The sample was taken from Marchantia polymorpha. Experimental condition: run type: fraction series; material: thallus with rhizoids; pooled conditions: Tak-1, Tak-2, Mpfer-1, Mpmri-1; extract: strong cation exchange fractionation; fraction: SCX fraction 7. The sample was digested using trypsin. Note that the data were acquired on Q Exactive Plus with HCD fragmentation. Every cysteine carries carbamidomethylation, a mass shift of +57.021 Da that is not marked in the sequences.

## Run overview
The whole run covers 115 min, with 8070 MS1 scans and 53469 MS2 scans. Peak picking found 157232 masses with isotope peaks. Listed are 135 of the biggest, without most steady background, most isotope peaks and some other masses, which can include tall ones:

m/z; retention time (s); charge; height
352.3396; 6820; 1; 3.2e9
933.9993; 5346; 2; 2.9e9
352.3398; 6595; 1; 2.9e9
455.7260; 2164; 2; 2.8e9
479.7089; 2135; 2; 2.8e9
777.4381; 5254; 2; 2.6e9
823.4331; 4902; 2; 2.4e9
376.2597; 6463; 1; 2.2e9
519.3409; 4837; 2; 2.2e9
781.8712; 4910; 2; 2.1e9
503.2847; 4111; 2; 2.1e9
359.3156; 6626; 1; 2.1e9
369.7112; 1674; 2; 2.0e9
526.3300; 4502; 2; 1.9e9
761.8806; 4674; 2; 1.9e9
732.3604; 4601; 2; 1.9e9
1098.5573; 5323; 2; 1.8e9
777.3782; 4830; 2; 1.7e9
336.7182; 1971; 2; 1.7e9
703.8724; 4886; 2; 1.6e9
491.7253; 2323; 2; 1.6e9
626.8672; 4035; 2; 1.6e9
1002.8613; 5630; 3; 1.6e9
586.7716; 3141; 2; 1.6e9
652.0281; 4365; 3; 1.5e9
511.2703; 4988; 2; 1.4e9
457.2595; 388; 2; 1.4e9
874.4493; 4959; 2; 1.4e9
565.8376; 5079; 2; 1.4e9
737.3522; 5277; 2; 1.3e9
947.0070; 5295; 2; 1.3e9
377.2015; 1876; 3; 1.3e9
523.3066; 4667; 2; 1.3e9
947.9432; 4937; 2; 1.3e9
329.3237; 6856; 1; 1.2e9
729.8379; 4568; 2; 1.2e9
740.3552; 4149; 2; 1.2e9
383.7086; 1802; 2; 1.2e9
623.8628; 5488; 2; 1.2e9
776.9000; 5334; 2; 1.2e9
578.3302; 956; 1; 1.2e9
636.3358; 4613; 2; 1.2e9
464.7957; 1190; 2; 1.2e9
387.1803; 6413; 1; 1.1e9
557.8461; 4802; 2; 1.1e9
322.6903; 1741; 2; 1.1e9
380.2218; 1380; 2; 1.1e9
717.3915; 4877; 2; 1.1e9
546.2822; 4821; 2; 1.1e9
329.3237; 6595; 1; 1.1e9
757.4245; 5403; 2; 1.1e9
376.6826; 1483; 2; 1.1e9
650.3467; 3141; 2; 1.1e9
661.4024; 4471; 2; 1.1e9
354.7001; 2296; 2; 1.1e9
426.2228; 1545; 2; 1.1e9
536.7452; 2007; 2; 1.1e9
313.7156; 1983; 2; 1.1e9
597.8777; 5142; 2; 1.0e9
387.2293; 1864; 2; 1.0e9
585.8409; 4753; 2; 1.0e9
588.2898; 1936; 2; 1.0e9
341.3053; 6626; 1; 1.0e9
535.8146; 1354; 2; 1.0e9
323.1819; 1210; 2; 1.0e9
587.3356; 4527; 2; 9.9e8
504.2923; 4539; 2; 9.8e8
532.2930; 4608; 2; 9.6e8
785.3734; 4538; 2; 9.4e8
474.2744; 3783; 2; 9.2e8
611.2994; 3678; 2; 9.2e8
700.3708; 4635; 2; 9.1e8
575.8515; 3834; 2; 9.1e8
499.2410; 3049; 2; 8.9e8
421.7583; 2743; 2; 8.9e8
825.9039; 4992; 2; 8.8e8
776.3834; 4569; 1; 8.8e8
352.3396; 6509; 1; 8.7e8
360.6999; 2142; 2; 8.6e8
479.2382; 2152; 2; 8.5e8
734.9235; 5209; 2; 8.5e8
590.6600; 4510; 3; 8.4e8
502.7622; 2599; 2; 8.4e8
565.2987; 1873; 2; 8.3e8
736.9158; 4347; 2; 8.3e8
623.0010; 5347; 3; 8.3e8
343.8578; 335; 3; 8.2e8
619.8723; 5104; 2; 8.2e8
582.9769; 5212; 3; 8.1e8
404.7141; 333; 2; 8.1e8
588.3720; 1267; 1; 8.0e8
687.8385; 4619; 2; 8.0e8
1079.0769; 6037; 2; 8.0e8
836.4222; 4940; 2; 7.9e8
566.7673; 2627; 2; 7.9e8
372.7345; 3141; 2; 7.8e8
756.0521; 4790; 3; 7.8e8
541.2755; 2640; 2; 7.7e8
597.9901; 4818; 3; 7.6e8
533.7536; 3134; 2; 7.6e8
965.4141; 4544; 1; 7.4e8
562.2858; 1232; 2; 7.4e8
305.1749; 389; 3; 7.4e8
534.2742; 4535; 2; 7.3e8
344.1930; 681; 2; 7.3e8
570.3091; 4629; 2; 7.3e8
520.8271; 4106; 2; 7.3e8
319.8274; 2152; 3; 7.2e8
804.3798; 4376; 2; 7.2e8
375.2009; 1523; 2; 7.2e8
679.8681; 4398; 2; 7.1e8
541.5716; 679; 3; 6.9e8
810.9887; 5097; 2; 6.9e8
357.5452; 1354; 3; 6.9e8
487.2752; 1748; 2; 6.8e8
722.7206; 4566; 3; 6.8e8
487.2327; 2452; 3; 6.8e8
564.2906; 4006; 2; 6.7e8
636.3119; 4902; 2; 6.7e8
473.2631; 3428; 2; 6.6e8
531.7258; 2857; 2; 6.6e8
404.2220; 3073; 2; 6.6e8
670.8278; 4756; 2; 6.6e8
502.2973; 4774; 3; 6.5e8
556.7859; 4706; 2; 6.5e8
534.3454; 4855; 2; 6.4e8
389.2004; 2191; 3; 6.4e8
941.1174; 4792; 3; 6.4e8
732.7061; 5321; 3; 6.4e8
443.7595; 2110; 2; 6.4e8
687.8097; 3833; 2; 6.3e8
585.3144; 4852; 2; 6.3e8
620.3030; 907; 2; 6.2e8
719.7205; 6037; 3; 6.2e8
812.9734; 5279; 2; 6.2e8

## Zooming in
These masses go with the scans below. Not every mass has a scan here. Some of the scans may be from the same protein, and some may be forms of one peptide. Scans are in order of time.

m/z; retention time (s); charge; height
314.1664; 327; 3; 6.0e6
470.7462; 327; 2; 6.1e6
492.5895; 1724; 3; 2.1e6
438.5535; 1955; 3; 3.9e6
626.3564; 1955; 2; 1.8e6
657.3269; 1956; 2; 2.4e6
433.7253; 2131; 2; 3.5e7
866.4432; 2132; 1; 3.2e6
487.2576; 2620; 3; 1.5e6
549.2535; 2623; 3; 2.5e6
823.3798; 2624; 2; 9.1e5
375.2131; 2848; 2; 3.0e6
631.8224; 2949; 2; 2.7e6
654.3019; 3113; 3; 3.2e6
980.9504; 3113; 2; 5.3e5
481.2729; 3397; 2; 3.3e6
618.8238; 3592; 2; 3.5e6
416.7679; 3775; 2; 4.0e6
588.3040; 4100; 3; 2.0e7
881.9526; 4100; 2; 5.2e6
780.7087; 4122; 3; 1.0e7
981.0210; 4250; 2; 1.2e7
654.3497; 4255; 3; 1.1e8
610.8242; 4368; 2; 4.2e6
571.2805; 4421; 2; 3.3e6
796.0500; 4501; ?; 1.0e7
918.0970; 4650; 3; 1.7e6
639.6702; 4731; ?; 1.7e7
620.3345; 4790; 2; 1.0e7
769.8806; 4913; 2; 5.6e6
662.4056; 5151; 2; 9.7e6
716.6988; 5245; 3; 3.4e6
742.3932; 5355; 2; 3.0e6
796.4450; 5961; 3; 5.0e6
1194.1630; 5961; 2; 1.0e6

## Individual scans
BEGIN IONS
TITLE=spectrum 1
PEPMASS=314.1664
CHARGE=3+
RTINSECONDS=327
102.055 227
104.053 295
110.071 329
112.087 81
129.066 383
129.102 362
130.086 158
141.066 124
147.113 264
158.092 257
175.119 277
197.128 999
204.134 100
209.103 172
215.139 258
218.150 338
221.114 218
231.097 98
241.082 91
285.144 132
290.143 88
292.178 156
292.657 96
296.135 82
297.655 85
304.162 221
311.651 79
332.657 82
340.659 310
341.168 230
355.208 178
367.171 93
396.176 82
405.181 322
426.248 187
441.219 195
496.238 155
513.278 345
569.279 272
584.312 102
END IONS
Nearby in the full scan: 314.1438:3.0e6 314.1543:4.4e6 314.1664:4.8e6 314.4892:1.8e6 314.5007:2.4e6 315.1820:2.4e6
Sequence: EINASAHAK - secure
Protein: AAA+ ATPase domain-containing protein (Mp_3g01020, A0AAF6AW37)
Peak labels:
147.113 y1
218.150 y2
355.208 y3
426.248 y4
513.278 y5
584.312 y6
292.657 y6^2
129.102 y1-H2O
130.086 y1-NH3
341.168 y7-NH3^2
102.055 a1
215.139 a2
296.135 int SAH
367.171 int ASAH
110.071 imm H

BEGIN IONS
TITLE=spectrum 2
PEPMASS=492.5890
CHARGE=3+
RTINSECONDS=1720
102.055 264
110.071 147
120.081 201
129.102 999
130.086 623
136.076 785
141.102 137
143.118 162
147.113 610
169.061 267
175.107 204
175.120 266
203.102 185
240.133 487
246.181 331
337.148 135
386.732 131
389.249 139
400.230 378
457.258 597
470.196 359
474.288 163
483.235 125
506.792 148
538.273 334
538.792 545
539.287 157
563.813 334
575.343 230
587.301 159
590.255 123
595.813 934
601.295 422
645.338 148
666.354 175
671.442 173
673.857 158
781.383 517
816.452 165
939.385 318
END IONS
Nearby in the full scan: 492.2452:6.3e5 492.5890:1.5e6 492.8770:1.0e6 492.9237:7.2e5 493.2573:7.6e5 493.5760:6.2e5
Sequence: EGVNRPTM(ox)TEVVK - secure
Protein: Protein kinase domain-containing protein (AXG93_2294s1280, A0A176WEH8)
Peak labels:
147.113 y1
246.181 y2
474.288 y4
575.343 y5
538.792 y9^2
595.813 y10^2
673.857 y12^2
129.102 y1-H2O
130.086 y1-NH3
506.792 y9-CH4SO^2
563.813 y10-CH4SO^2
587.301 y10-NH3^2
169.061 b2-H2O
538.273 b5-H2O
102.055 a1

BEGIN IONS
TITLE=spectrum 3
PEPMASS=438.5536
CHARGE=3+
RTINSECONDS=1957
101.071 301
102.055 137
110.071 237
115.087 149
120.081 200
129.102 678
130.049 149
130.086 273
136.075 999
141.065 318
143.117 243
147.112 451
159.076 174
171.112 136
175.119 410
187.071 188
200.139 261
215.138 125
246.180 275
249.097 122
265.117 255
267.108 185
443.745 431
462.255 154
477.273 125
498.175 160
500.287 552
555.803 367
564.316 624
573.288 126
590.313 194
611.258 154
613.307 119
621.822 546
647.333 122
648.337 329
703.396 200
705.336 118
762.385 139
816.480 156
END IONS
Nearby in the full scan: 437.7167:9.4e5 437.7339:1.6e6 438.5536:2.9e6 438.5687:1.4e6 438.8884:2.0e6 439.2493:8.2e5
Sequence: ACEHLIQSEVK - secure
Protein: Inositol-1-monophosphatase (AXG93_960s1130, A0A176VF29)
Peak labels:
147.112 y1
246.180 y2
462.255 y4
590.313 y5
703.396 y6
816.480 y7
477.273 y8^2
498.175 b4
611.258 b5
129.102 y1-H2O
130.086 y1-NH3
573.288 y5-NH3
101.071 imm Q
102.055 imm E
110.071 imm H

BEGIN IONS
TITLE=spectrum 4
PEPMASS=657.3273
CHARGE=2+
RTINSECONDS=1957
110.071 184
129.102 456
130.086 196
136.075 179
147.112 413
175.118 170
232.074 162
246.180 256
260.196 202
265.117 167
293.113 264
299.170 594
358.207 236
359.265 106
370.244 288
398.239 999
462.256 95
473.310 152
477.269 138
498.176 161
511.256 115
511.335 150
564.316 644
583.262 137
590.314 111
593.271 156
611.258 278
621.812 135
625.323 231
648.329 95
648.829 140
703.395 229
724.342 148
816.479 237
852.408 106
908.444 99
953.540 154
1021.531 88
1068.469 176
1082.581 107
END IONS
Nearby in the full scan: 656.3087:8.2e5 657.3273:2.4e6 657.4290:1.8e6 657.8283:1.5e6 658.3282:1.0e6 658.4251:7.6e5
The same neutral mass as scan 3, in a different charge state and at about the same time. Shared peaks include scan 3's b5, y1, y2, y4, y5, y6, y7 and y8^2.
Sequence: ACEHLIQSEVK - secure
Protein: Inositol-1-monophosphatase (AXG93_960s1130, A0A176VF29)
Peak labels:
147.112 y1
246.180 y2
462.256 y4
590.314 y5
703.395 y6
816.479 y7
953.540 y8
477.269 y8^2
1082.581 y9
621.812 y10^2
232.074 b2
498.176 b4
611.258 b5
724.342 b6
852.408 b7
1068.469 b9
129.102 y1-H2O
130.086 y1-NH3
583.262 a5
648.329 precursor-H2O^2
110.071 imm H
648.829 precursor-H2O^2 M+1

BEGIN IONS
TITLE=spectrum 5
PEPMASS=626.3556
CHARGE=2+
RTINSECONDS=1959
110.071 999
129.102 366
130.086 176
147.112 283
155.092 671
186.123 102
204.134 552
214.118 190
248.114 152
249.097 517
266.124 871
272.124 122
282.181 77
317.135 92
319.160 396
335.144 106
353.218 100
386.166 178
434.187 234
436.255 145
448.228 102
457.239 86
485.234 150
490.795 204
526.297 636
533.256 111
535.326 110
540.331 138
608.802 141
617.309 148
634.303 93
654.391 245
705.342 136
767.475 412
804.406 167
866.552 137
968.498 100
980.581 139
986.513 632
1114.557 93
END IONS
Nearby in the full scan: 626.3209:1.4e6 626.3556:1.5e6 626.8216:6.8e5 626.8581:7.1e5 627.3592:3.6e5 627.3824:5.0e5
Sequence: GDVNVLKPGPGAK - secure
Protein: Glycosyltransferase family 14 protein (AXG93_400s1020, A0A176WP70)
Peak labels:
147.112 y1
526.297 y6
654.391 y7
767.475 y8
980.581 y10
490.795 y10^2
540.331 y11^2
272.124 b3
386.166 b4
485.234 b5
129.102 y1-H2O
130.086 y1-NH3
457.239 a5

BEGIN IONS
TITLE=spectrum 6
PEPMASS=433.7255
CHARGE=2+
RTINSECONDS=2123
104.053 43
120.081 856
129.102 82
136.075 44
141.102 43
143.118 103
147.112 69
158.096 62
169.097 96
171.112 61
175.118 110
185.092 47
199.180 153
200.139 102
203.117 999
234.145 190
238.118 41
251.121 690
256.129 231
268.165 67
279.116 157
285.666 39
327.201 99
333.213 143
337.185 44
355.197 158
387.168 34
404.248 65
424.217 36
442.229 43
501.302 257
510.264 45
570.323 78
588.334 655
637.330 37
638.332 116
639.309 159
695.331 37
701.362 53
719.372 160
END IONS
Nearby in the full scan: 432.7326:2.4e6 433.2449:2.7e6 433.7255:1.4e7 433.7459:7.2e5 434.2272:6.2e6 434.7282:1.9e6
Sequence: FMSPAVSK - secure
Protein: Malonyl-CoA:ACP transacylase (MAT) domain-containing protein (Mp_7g13930, A0AAF6BZC8)
Peak labels:
147.112 y1
234.145 y2
333.213 y3
404.248 y4
501.302 y5
588.334 y6
719.372 y7
279.116 b2
129.102 y1-H2O
570.323 y6-H2O
285.666 y6-H2O^2
701.362 y7-H2O
251.121 a2
141.102 int PA-CO
143.118 int AV-CO
169.097 int PA
171.112 int AV
185.092 int SP
238.118 int SPA-H2O
256.129 int SPA
268.165 int PAV
355.197 int SPAV
387.168 int MSPA
104.053 imm M
120.081 imm F

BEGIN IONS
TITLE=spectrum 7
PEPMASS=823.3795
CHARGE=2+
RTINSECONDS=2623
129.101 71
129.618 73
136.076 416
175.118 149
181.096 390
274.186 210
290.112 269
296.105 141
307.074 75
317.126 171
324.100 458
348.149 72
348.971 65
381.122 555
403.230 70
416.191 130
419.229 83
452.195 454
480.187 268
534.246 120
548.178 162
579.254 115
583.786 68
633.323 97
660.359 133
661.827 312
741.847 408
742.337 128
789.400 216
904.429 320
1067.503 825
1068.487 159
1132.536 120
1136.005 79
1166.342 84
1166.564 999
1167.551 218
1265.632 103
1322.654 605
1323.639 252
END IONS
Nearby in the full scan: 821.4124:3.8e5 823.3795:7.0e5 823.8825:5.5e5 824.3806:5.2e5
Sequence: YCGVVYDEKEEVR - secure
Protein: 3'-5' exonuclease domain-containing protein (MARPO_0072s0029, A0A2R6WN62)
Peak labels:
175.118 y1
274.186 y2
403.230 y3
660.359 y5
789.400 y6
904.429 y7
1067.503 y8
534.246 y8^2
1166.564 y9
583.786 y9^2
1265.632 y10
633.323 y10^2
1322.654 y11
661.827 y11^2
741.847 y12^2
324.100 b2
381.122 b3
480.187 b4
579.254 b5
742.337 b6
296.105 a2
452.195 a4
317.126 int CGV
419.229 int GVVY
136.076 imm Y

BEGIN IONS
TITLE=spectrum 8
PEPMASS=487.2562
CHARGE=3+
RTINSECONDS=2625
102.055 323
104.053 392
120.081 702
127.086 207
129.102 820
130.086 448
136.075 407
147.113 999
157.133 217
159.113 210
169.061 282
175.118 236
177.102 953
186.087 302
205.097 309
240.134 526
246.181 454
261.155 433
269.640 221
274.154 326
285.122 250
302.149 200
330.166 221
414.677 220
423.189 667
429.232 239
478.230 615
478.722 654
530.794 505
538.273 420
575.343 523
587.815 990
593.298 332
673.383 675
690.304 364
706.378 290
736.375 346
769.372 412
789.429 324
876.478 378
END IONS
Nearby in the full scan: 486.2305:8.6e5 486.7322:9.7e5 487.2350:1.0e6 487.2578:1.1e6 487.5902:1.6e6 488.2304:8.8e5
Compared with scan 2, this peptide measures about 16.00 Da lighter. Recurring here: that scan's y1, y2 and y5. Shifted by that mass, divided by the ion's charge: that scan's y9^2 to 530.794, y10^2 to 587.815.
Sequence: EGVNRPTMTEVVK - secure
Protein: Protein kinase domain-containing protein (AXG93_2294s1280, A0A176WEH8)
Peak labels:
147.113 y1
246.181 y2
575.343 y5
706.378 y6
530.794 y9^2
587.815 y10^2
129.102 y1-H2O
130.086 y1-NH3
169.061 b2-H2O
538.273 b5-H2O
269.640 b5-H2O^2
736.375 b7-H2O
102.055 a1
330.166 int TEV
429.232 int TEVV
104.053 imm M

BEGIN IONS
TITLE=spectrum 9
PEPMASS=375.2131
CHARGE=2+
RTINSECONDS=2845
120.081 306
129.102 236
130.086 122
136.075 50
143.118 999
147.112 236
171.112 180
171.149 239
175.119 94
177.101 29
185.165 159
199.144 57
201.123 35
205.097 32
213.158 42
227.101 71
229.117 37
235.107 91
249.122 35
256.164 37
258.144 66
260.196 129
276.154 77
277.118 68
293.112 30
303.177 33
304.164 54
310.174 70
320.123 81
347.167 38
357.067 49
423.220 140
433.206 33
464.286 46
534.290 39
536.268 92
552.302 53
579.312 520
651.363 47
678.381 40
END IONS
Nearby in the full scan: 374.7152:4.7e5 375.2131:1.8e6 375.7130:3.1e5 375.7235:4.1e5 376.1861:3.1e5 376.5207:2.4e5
Sequence: GLGVFEK - uncertain
Protein: POTRA domain-containing protein (Mp_3g14820, A0AAF6B0W5), if the peptide is right
Peak labels:
147.112 y1
276.154 y2
423.220 y3
579.312 y5
171.112 b2
129.102 y1-H2O
130.086 y1-NH3
258.144 y2-H2O
143.118 a2
249.122 int FE-CO
277.118 int FE
304.164 int GVF
433.206 int GVFE
120.081 imm F

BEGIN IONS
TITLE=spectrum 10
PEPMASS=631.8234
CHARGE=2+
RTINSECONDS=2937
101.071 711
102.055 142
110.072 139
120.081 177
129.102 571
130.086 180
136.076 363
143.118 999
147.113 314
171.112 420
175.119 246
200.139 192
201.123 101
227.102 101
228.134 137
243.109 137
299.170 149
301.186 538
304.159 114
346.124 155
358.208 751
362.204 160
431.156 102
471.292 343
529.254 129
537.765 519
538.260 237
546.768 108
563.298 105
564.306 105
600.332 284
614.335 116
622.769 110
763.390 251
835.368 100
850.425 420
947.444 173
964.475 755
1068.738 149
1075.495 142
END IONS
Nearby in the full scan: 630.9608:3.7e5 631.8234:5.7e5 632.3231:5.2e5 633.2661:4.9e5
Sequence: GLQNSYELGPGK - secure
Protein: Malonyl-CoA:ACP transacylase (MAT) domain-containing protein (Mp_7g13930, A0AAF6BZC8)
Peak labels:
147.113 y1
301.186 y3
358.208 y4
471.292 y5
600.332 y6
763.390 y7
850.425 y8
964.475 y9
546.768 y10^2
171.112 b2
299.170 b3
129.102 y1-H2O
130.086 y1-NH3
947.444 y9-NH3
1075.495 y10-NH3
537.765 y10-H2O^2
538.260 y10-NH3^2
143.118 a2
243.109 int QN
101.071 imm Q
102.055 imm E
136.076 imm Y

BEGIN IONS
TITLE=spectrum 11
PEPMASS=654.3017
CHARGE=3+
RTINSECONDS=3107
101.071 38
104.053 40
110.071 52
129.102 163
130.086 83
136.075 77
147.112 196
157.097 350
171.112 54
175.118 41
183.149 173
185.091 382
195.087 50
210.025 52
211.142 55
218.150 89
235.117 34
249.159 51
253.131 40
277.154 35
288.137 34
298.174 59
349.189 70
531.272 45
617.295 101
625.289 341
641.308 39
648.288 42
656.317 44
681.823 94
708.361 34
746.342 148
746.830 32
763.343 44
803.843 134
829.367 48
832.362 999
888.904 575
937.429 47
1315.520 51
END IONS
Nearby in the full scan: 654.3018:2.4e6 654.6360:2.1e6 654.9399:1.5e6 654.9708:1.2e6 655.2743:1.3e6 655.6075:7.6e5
Sequence: SPLGDEEGDRVEQAEMAK - secure
Protein: POTRA domain-containing protein (Mp_3g14820, A0AAF6B0W5)
Peak labels:
147.112 y1
218.150 y2
349.189 y3
531.272 y9^2
617.295 y11^2
681.823 y12^2
746.342 y13^2
832.362 y15^2
888.904 y16^2
937.429 y17^2
625.289 y17^3
185.091 b2
298.174 b3
129.102 y1-H2O
130.086 y1-NH3
157.097 a2
171.112 int LG
183.149 int PL-CO
211.142 int PL
101.071 imm Q
104.053 imm M

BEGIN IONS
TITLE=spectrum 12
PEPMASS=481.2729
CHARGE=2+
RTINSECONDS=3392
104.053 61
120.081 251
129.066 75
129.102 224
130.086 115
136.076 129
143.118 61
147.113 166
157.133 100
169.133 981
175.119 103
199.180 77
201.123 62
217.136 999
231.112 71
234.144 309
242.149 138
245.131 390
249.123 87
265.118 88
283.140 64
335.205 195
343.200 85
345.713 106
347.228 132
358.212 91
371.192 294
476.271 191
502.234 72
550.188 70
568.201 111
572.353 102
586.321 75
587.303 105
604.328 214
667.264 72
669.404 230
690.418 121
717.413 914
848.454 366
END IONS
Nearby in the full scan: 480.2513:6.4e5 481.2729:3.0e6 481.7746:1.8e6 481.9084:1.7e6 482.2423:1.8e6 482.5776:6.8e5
Sequence: LMLQEISK - secure
Protein: Inositol-1-monophosphatase (AXG93_960s1130, A0A176VF29)
Peak labels:
147.113 y1
234.144 y2
347.228 y3
476.271 y4
604.328 y5
717.413 y6
848.454 y7
245.131 b2
358.212 b3
129.102 y1-H2O
130.086 y1-NH3
586.321 y5-H2O
587.303 y5-NH3
217.136 a2
201.123 int IS
242.149 int LQ
371.192 int LQE
502.234 int MLQE
104.053 imm M

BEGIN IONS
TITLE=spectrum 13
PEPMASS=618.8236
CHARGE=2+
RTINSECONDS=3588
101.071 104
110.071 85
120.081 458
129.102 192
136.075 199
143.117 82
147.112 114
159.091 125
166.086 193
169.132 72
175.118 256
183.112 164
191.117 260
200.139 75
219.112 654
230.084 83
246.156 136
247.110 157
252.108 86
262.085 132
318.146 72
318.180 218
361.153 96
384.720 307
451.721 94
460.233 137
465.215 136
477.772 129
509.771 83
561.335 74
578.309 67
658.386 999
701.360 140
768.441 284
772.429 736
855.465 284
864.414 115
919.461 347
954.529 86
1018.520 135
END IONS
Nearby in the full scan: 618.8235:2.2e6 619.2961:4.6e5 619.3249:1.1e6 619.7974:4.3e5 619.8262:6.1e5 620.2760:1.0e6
Sequence: FAVM(ox)NPTTIAR - secure
Protein: Glyoxal oxidase N-terminal domain-containing protein (AXG93_4284s1140, A0A176VRN4)
Peak labels:
175.118 y1
246.156 y2
561.335 y5
658.386 y6
772.429 y7
919.461 y8
460.233 y8^2
509.771 y9^2
219.112 b2
318.180 b3
465.215 b4
855.465 y8-CH4SO
451.721 y8-NH3^2
954.529 y9-CH4SO
477.772 y9-CH4SO^2
191.117 a2
247.110 int VM(ox)
262.085 int M(ox)N
318.146 int AVM(ox)
361.153 int VM(ox)N
120.081 imm F

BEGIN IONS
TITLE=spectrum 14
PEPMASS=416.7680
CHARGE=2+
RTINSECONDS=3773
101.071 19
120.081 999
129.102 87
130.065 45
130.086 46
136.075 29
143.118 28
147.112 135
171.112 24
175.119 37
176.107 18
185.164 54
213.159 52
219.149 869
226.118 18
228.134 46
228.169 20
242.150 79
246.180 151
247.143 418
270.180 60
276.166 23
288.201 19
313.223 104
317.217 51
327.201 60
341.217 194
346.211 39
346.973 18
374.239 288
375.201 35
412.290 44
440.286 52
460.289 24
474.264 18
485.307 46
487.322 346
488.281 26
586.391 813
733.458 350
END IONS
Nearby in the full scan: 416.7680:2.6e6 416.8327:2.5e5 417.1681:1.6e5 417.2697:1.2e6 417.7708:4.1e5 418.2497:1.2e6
Sequence: VFVIGAVK - secure
Protein: 3'-5' exonuclease domain-containing protein (MARPO_0072s0029, A0A2R6WN62)
Peak labels:
147.112 y1
246.180 y2
317.217 y3
374.239 y4
487.322 y5
586.391 y6
733.458 y7
247.143 b2
346.211 b3
129.102 y1-H2O
130.086 y1-NH3
228.169 y2-H2O
219.149 a2
143.118 int IG-CO
171.112 int IG
185.164 int VI-CO
213.159 int VI
228.134 int GAV
242.150 int IGA
270.180 int VIG
341.217 int VIGA
120.081 imm F

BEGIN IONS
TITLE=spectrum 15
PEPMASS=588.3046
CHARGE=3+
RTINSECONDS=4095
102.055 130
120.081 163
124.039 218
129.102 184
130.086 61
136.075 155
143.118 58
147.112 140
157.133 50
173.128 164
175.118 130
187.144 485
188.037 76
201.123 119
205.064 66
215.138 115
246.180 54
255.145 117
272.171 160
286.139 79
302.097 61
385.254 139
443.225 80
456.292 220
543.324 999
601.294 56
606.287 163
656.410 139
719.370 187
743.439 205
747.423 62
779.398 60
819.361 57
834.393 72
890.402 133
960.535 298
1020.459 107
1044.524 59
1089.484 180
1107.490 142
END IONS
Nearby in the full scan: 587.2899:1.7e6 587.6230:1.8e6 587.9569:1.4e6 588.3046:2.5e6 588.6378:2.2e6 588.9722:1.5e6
Sequence: KGEGAYLN(deam)GESISALPR - secure
Protein: Inositol-1-monophosphatase (AXG93_960s1130, A0A176VF29)
Peak labels:
175.118 y1
272.171 y2
385.254 y3
456.292 y4
543.324 y5
656.410 y6
743.439 y7
1044.524 y10
443.225 b5
606.287 b6
719.370 b7
834.393 b8
1020.459 b10
1107.490 b11
255.145 y2-NH3
1089.484 b11-H2O
173.128 int SI-CO
201.123 int SI
286.139 int LN(deam)G
302.097 int N(deam)GE
102.055 imm E
136.075 imm Y

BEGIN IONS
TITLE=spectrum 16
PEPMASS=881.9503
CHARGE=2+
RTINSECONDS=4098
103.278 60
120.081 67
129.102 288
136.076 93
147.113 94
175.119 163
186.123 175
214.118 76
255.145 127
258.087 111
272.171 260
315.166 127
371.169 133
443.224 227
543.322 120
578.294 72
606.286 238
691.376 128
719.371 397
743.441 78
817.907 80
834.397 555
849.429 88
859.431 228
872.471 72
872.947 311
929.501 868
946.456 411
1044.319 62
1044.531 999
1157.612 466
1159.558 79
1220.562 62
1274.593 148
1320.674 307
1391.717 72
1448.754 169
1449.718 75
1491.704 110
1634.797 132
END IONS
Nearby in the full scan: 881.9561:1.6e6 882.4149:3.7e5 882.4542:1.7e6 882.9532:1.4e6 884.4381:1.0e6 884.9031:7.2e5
Same neutral mass as scan 15, at another charge and at about the same time. Recurring here: that scan's b6, b7, b8, y1, y2, y5, y7 and y10.
Sequence: KGEGAYLN(deam)GESISALPR - secure
Protein: Inositol-1-monophosphatase (AXG93_960s1130, A0A176VF29)
Peak labels:
175.119 y1
272.171 y2
543.322 y5
743.441 y7
929.501 y9
1044.531 y10
1157.612 y11
1320.674 y12
1391.717 y13
1634.797 y16
817.907 y16^2
186.123 b2
315.166 b3
443.224 b5
606.286 b6
719.371 b7
834.397 b8
255.145 y2-NH3
578.294 a6
691.376 a7
872.947 precursor-H2O^2
136.076 imm Y

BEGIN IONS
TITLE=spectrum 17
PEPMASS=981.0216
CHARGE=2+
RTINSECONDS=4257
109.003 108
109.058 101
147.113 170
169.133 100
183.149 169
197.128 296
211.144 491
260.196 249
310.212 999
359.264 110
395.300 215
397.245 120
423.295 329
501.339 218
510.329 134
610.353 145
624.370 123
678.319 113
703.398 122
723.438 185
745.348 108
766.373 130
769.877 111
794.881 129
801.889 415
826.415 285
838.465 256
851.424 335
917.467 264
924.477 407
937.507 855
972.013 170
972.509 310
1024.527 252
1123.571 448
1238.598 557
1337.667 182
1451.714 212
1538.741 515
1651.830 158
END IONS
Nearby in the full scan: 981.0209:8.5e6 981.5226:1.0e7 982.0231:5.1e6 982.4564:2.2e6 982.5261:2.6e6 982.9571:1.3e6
Sequence: IPVISNVDGEPHSDAAVIK - secure
Protein: Malonyl-CoA:ACP transacylase (MAT) domain-containing protein (Mp_7g13930, A0AAF6BZC8)
Peak labels:
147.113 y1
260.196 y2
359.264 y3
501.339 y5
703.398 y7
937.507 y9
1123.571 y11
1238.598 y12
1337.667 y13
1451.714 y14
1538.741 y15
769.877 y15^2
1651.830 y16
826.415 y16^2
924.477 y18^2
211.144 b2
310.212 b3
423.295 b4
510.329 b5
624.370 b6
723.438 b7
838.465 b8
1024.527 b10
766.373 b15^2
801.889 b16^2
851.424 b17^2
183.149 a2
395.300 a4
972.013 precursor-H2O^2
972.509 precursor-NH3^2
169.133 int PV-CO
197.128 int PV
397.245 int PVIS
610.353 int PVISNV

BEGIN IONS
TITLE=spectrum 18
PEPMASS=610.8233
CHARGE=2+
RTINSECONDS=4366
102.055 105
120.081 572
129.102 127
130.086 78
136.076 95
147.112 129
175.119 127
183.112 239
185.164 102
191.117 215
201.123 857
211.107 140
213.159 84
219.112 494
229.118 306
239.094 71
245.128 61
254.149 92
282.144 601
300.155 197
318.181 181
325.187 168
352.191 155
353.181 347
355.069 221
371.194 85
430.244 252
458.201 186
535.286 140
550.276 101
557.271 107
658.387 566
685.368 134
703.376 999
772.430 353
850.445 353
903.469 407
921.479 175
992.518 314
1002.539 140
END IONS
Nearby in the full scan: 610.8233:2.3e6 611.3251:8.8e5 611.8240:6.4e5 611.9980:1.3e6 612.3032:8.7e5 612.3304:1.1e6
Against scan 13, this peptide measures about 16.00 Da lighter. Recurring here: that scan's b2, b3, y1, y6 and y7. Moved by the same mass: scan 13's y8 to 903.469.
Sequence: FAVMNPTTIAR - probable
Protein: Glyoxal oxidase N-terminal domain-containing protein (AXG93_4284s1140, A0A176VRN4)
Peak labels:
175.119 y1
658.387 y6
772.430 y7
903.469 y8
1002.539 y9
219.112 b2
318.181 b3
191.117 a2
282.144 int PTT-H2O
300.155 int PTT
120.081 imm F

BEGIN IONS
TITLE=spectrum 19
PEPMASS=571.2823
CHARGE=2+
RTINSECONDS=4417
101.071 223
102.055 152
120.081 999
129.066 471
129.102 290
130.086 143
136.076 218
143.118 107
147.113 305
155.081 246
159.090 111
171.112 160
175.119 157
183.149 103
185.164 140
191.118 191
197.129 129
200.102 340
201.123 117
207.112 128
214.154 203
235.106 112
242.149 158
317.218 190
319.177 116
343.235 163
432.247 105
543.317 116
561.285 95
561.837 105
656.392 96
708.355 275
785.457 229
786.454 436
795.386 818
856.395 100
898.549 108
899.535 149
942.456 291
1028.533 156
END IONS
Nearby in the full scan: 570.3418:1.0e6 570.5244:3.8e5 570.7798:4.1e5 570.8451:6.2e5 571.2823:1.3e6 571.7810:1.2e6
Sequence: AGAFSFEDGLK - secure
Protein: Malonyl-CoA:ACP transacylase (MAT) domain-containing protein (Mp_7g13930, A0AAF6BZC8)
Peak labels:
147.113 y1
317.218 y3
432.247 y4
561.285 y5
708.355 y6
795.386 y7
942.456 y8
129.066 b2
200.102 b3
129.102 y1-H2O
130.086 y1-NH3
101.071 a2
143.118 int GL-CO
171.112 int GL
207.112 int FS-CO
235.106 int FS
102.055 imm E
120.081 imm F

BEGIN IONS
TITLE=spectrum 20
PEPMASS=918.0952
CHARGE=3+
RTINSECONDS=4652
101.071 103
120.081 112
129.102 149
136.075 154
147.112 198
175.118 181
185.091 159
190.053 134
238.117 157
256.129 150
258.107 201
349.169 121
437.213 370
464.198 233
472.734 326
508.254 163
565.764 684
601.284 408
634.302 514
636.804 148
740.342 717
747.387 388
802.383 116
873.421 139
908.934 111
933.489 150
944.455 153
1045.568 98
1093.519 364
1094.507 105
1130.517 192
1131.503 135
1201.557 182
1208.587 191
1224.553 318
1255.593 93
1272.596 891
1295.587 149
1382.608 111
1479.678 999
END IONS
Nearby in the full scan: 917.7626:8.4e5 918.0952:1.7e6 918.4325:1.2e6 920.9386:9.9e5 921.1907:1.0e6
Sequence: LRGEAM(ox)QAAADAAPSAMCSVIGLDSDK via the M+1 peak - secure
Protein: Malonyl-CoA:ACP transacylase (MAT) domain-containing protein (Mp_7g13930, A0AAF6BZC8)
Peak labels:
147.112 y1
349.169 y3
464.198 y4
634.302 y6
747.387 y7
933.489 y9
1093.519 y10
1224.553 y11
1295.587 y12
1382.608 y13
1479.678 y14
740.342 y14^2
802.383 b7
873.421 b8
437.213 b8^2
944.455 b9
472.734 b9^2
508.254 b10^2
1130.517 b11
565.764 b11^2
1201.557 b12
601.284 b12^2
1272.596 b13
636.804 b13^2
129.102 y1-H2O
185.091 int PS
238.117 int APS-H2O
256.129 int APS
258.107 int GEA
101.071 imm Q

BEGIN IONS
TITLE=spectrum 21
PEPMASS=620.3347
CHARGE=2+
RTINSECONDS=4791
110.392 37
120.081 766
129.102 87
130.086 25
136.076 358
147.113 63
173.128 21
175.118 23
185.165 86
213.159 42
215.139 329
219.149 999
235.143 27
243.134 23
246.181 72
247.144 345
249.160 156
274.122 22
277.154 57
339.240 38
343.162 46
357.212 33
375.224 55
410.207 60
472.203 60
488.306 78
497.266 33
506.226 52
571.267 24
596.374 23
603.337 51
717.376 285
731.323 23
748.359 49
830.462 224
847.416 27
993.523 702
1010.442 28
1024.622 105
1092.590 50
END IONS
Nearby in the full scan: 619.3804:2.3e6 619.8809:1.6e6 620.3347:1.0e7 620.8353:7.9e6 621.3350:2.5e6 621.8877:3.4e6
Sequence: FVYLNDLEVK - secure
Protein: glucomannan 4-beta-mannosyltransferase (Mp_1g22770, A0AAF6AT82)
Peak labels:
147.113 y1
246.181 y2
375.224 y3
488.306 y4
603.337 y5
717.376 y6
830.462 y7
993.523 y8
497.266 y8^2
1092.590 y9
247.144 b2
410.207 b3
129.102 y1-H2O
130.086 y1-NH3
357.212 y3-H2O
219.149 a2
215.139 int LE-CO
243.134 int LE
249.160 int YL-CO
277.154 int YL
343.162 int LND
472.203 int NDLE
506.226 int YLND
120.081 imm F
136.076 imm Y

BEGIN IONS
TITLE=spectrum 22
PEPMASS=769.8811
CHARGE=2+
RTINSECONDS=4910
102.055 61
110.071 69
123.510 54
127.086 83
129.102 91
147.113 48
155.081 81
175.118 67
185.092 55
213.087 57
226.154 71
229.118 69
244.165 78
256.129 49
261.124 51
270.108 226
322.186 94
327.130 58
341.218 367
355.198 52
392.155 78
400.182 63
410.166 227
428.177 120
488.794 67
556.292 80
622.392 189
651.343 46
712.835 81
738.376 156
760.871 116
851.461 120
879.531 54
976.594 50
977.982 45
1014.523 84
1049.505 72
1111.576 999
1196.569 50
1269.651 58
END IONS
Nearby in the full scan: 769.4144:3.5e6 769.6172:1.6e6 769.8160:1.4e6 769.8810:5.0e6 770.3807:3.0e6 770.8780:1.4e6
Sequence: GPDGTPYLSSLEFR - secure
Protein: Protein kinase domain-containing protein (AXG93_2294s1280, A0A176WEH8)
Peak labels:
175.118 y1
322.186 y2
651.343 y5
738.376 y6
851.461 y7
1014.523 y8
1111.576 y9
556.292 y9^2
1269.651 y11
155.081 b2
270.108 b3
327.130 b4
428.177 b5
410.166 b5-H2O
127.086 a2
400.182 a5
760.871 precursor-H2O^2
185.092 int PD-CO
213.087 int PD
256.129 int GTP
261.124 int PY
102.055 imm E

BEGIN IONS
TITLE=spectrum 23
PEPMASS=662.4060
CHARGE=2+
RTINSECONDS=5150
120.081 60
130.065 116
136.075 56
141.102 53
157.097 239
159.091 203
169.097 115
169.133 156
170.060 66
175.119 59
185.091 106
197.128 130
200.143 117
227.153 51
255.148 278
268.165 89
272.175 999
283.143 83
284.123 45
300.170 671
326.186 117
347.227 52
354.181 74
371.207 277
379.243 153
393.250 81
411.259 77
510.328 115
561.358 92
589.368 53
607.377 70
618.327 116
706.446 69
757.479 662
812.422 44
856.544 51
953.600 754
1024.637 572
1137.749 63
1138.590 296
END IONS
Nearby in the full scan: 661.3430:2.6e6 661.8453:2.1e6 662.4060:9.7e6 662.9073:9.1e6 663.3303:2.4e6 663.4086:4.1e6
Sequence: WLAPVPVTIVTK - secure
Protein: 3'-5' exonuclease domain-containing protein (MARPO_0072s0029, A0A2R6WN62)
Peak labels:
347.227 y3
561.358 y5
757.479 y7
379.243 y7^2
856.544 y8
953.600 y9
1024.637 y10
300.170 b2
371.207 b3
272.175 a2
141.102 int AP-CO
169.097 int AP
169.133 int PV-CO
197.128 int PV
268.165 int APV
393.250 int PVPV
411.259 int PVTI
510.328 int PVTIV
607.377 int PVPVTI
159.091 imm W

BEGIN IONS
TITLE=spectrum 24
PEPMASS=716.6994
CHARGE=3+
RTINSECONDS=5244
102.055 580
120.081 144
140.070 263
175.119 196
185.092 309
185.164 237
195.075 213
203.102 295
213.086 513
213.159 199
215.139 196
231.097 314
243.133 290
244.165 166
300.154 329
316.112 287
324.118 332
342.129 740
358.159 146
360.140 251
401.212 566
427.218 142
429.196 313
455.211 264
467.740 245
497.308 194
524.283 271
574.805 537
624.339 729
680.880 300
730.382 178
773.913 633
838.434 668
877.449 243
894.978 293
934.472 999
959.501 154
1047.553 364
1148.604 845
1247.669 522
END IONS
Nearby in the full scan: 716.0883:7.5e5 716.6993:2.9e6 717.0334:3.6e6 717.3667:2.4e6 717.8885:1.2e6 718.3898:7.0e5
Sequence: ETELEDAIVTLGFNSKPER - secure
Protein: Inositol-1-monophosphatase (AXG93_960s1130, A0A176VF29)
Peak labels:
175.119 y1
401.212 y3
730.382 y6
877.449 y7
934.472 y8
467.740 y8^2
1047.553 y9
524.283 y9^2
1148.604 y10
574.805 y10^2
1247.669 y11
624.339 y11^2
680.880 y12^2
773.913 y14^2
838.434 y15^2
894.978 y16^2
959.501 y17^2
231.097 b2
360.140 b3
213.086 b2-H2O
342.129 b3-H2O
455.211 b4-H2O
102.055 a1
203.102 a2
185.164 int IV-CO
213.159 int IV
215.139 int TL
243.133 int EL
300.154 int DAI
316.112 int EDA
358.159 int LED
429.196 int LEDA
120.081 imm F

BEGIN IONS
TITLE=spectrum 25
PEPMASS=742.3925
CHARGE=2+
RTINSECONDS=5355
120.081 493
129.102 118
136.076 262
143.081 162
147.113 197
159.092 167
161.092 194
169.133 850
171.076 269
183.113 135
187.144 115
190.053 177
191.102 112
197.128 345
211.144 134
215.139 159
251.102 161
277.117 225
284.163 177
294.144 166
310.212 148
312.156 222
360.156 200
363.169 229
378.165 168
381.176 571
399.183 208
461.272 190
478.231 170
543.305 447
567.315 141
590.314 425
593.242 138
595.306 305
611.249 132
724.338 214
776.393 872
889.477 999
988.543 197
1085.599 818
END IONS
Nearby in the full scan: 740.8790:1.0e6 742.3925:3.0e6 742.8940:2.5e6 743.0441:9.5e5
Sequence: (pyro)-QVTSPVLWENSLK - secure
Protein: Malonyl-CoA:ACP transacylase (MAT) domain-containing protein (Mp_7g13930, A0AAF6BZC8)
Peak labels:
147.113 y1
461.272 y4
590.314 y5
776.393 y6
889.477 y7
988.543 y8
1085.599 y9
543.305 y9^2
312.156 b3
399.183 b4
595.306 b6
129.102 y1-H2O
294.144 b3-H2O
381.176 b4-H2O
478.231 b5-H2O
183.113 a2
284.163 a3
567.315 a6
169.133 int PV-CO
197.128 int PV
310.212 int PVL
159.092 imm W

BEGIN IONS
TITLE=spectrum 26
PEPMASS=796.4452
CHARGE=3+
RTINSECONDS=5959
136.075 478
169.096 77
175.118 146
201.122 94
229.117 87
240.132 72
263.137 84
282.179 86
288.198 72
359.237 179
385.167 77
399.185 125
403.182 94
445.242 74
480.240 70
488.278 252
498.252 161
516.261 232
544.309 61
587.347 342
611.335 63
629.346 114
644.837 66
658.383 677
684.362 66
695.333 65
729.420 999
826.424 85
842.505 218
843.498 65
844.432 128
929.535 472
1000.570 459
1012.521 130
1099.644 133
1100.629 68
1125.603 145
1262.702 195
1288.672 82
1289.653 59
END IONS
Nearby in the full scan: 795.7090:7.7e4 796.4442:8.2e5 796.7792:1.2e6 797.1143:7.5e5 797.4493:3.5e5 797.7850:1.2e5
Sequence: LDSTVISQPAIYVASLAAVEALR - secure
Protein: Malonyl-CoA:ACP transacylase (MAT) domain-containing protein (Mp_7g13930, A0AAF6BZC8)
Peak labels:
175.118 y1
288.198 y2
359.237 y3
488.278 y4
587.347 y5
658.383 y6
729.420 y7
842.505 y8
929.535 y9
1000.570 y10
1099.644 y11
1262.702 y12
229.117 b2
516.261 b5
629.346 b6
844.432 b8
1012.521 b10
1125.603 b11
1288.672 b12
399.185 b4-H2O
498.252 b5-H2O
611.335 b6-H2O
826.424 b8-H2O
201.122 a2
169.096 int PA
263.137 int YV
282.179 int PAI
403.182 int DSTV
445.242 int PAIY
544.309 int PAIYV
136.075 imm Y

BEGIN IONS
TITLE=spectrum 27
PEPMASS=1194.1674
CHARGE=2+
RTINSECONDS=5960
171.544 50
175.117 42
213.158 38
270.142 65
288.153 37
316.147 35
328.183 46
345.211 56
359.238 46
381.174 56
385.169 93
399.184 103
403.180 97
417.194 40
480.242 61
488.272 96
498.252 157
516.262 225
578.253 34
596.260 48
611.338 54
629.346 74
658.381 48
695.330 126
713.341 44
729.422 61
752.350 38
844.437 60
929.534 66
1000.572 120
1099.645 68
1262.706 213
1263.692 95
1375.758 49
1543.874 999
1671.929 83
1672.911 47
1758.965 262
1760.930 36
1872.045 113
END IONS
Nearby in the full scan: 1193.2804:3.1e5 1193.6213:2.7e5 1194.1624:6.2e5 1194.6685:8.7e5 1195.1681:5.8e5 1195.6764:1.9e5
The same neutral mass as scan 26, at another charge and at about the same time. Recurring here: scan 26's y1, y3, y6, y7, y9, y10, y11 and y12.
Sequence: LDSTVISQPAIYVASLAAVEALR - secure
Protein: Malonyl-CoA:ACP transacylase (MAT) domain-containing protein (Mp_7g13930, A0AAF6BZC8)
Peak labels:
175.117 y1
359.238 y3
658.381 y6
729.422 y7
929.534 y9
1000.572 y10
1099.645 y11
1262.706 y12
1543.874 y15
1671.929 y16
1758.965 y17
1872.045 y18
316.147 b3
417.194 b4
516.262 b5
629.346 b6
844.437 b8
399.184 b4-H2O
498.252 b5-H2O
611.338 b6-H2O
288.153 a3
213.158 int VI
403.180 int DSTV

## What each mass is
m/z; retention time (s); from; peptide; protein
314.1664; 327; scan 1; EINASAHAK; AAA+ ATPase domain-containing protein (A0AAF6AW37)
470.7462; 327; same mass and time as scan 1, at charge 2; EINASAHAK; AAA+ ATPase domain-containing protein (A0AAF6AW37)
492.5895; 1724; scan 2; EGVNRPTM(ox)TEVVK; Protein kinase domain-containing protein (A0A176WEH8)
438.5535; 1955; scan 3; ACEHLIQSEVK; Inositol-1-monophosphatase (A0A176VF29)
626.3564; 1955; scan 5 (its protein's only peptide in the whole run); GDVNVLKPGPGAK; Glycosyltransferase family 14 protein (A0A176WP70) (rests on one peptide)
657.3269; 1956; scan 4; ACEHLIQSEVK; Inositol-1-monophosphatase (A0A176VF29)
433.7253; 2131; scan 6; FMSPAVSK; Malonyl-CoA:ACP transacylase (MAT) domain-containing protein (A0AAF6BZC8)
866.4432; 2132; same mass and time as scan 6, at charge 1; FMSPAVSK; Malonyl-CoA:ACP transacylase (MAT) domain-containing protein (A0AAF6BZC8)
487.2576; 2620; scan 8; EGVNRPTMTEVVK; Protein kinase domain-containing protein (A0A176WEH8)
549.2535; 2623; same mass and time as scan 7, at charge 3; YCGVVYDEKEEVR; 3'-5' exonuclease domain-containing protein (A0A2R6WN62)
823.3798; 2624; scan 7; YCGVVYDEKEEVR; 3'-5' exonuclease domain-containing protein (A0A2R6WN62)
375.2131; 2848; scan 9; GLGVFEK (uncertain); POTRA domain-containing protein (A0AAF6B0W5), if the peptide is right
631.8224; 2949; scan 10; GLQNSYELGPGK; Malonyl-CoA:ACP transacylase (MAT) domain-containing protein (A0AAF6BZC8)
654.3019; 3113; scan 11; SPLGDEEGDRVEQAEMAK; POTRA domain-containing protein (A0AAF6B0W5)
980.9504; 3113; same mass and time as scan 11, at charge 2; SPLGDEEGDRVEQAEMAK; POTRA domain-containing protein (A0AAF6B0W5)
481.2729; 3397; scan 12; LMLQEISK; Inositol-1-monophosphatase (A0A176VF29)
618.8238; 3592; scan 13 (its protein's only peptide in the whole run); FAVM(ox)NPTTIAR; Glyoxal oxidase N-terminal domain-containing protein (A0A176VRN4) (rests on one peptide)
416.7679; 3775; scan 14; VFVIGAVK; 3'-5' exonuclease domain-containing protein (A0A2R6WN62)
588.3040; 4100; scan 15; KGEGAYLN(deam)GESISALPR; Inositol-1-monophosphatase (A0A176VF29)
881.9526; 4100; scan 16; KGEGAYLN(deam)GESISALPR; Inositol-1-monophosphatase (A0A176VF29)
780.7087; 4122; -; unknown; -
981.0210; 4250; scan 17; IPVISNVDGEPHSDAAVIK; Malonyl-CoA:ACP transacylase (MAT) domain-containing protein (A0AAF6BZC8)
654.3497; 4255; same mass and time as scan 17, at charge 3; IPVISNVDGEPHSDAAVIK; Malonyl-CoA:ACP transacylase (MAT) domain-containing protein (A0AAF6BZC8)
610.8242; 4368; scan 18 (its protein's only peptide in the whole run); FAVMNPTTIAR; Glyoxal oxidase N-terminal domain-containing protein (A0A176VRN4) (rests on one peptide)
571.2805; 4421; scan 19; AGAFSFEDGLK; Malonyl-CoA:ACP transacylase (MAT) domain-containing protein (A0AAF6BZC8)
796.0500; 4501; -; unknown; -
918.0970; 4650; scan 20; LRGEAM(ox)QAAADAAPSAMCSVIGLDSDK via the M+1 peak; Malonyl-CoA:ACP transacylase (MAT) domain-containing protein (A0AAF6BZC8)
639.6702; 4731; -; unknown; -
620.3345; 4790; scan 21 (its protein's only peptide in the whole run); FVYLNDLEVK; glucomannan 4-beta-mannosyltransferase (A0AAF6AT82) (rests on one peptide)
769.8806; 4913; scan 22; GPDGTPYLSSLEFR; Protein kinase domain-containing protein (A0A176WEH8)
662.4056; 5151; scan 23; WLAPVPVTIVTK; 3'-5' exonuclease domain-containing protein (A0A2R6WN62)
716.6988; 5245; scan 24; ETELEDAIVTLGFNSKPER; Inositol-1-monophosphatase (A0A176VF29)
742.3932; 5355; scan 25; (pyro)-QVTSPVLWENSLK; Malonyl-CoA:ACP transacylase (MAT) domain-containing protein (A0AAF6BZC8)
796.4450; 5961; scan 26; LDSTVISQPAIYVASLAAVEALR; Malonyl-CoA:ACP transacylase (MAT) domain-containing protein (A0AAF6BZC8)
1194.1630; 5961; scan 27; LDSTVISQPAIYVASLAAVEALR; Malonyl-CoA:ACP transacylase (MAT) domain-containing protein (A0AAF6BZC8)

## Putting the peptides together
- Scans 2, 8 and 22: 2 peptides of Protein kinase domain-containing protein (AXG93_2294s1280, A0A176WEH8). These scans cover residues 162-175 and 877-889 of its 919 residues.
- Scans 3, 4, 12, 15, 16 and 24: 4 peptides of Inositol-1-monophosphatase (AXG93_960s1130, A0A176VF29). These scans cover residues 94-104, 185-220 and 223-230 of its 315 residues.
- Scans 6, 10, 17, 19, 20, 25, 26 and 27: 7 peptides of Malonyl-CoA:ACP transacylase (MAT) domain-containing protein (Mp_7g13930, A0AAF6BZC8). These scans cover residues 136-158, 187-197, 201-227, 293-300, 315-333, 339-351 and 357-368 of its 388 residues.
- Scans 7, 14 and 23: 3 peptides of 3'-5' exonuclease domain-containing protein (MARPO_0072s0029, A0A2R6WN62). These scans cover residues 50-61, 191-203 and 340-347 of its 361 residues.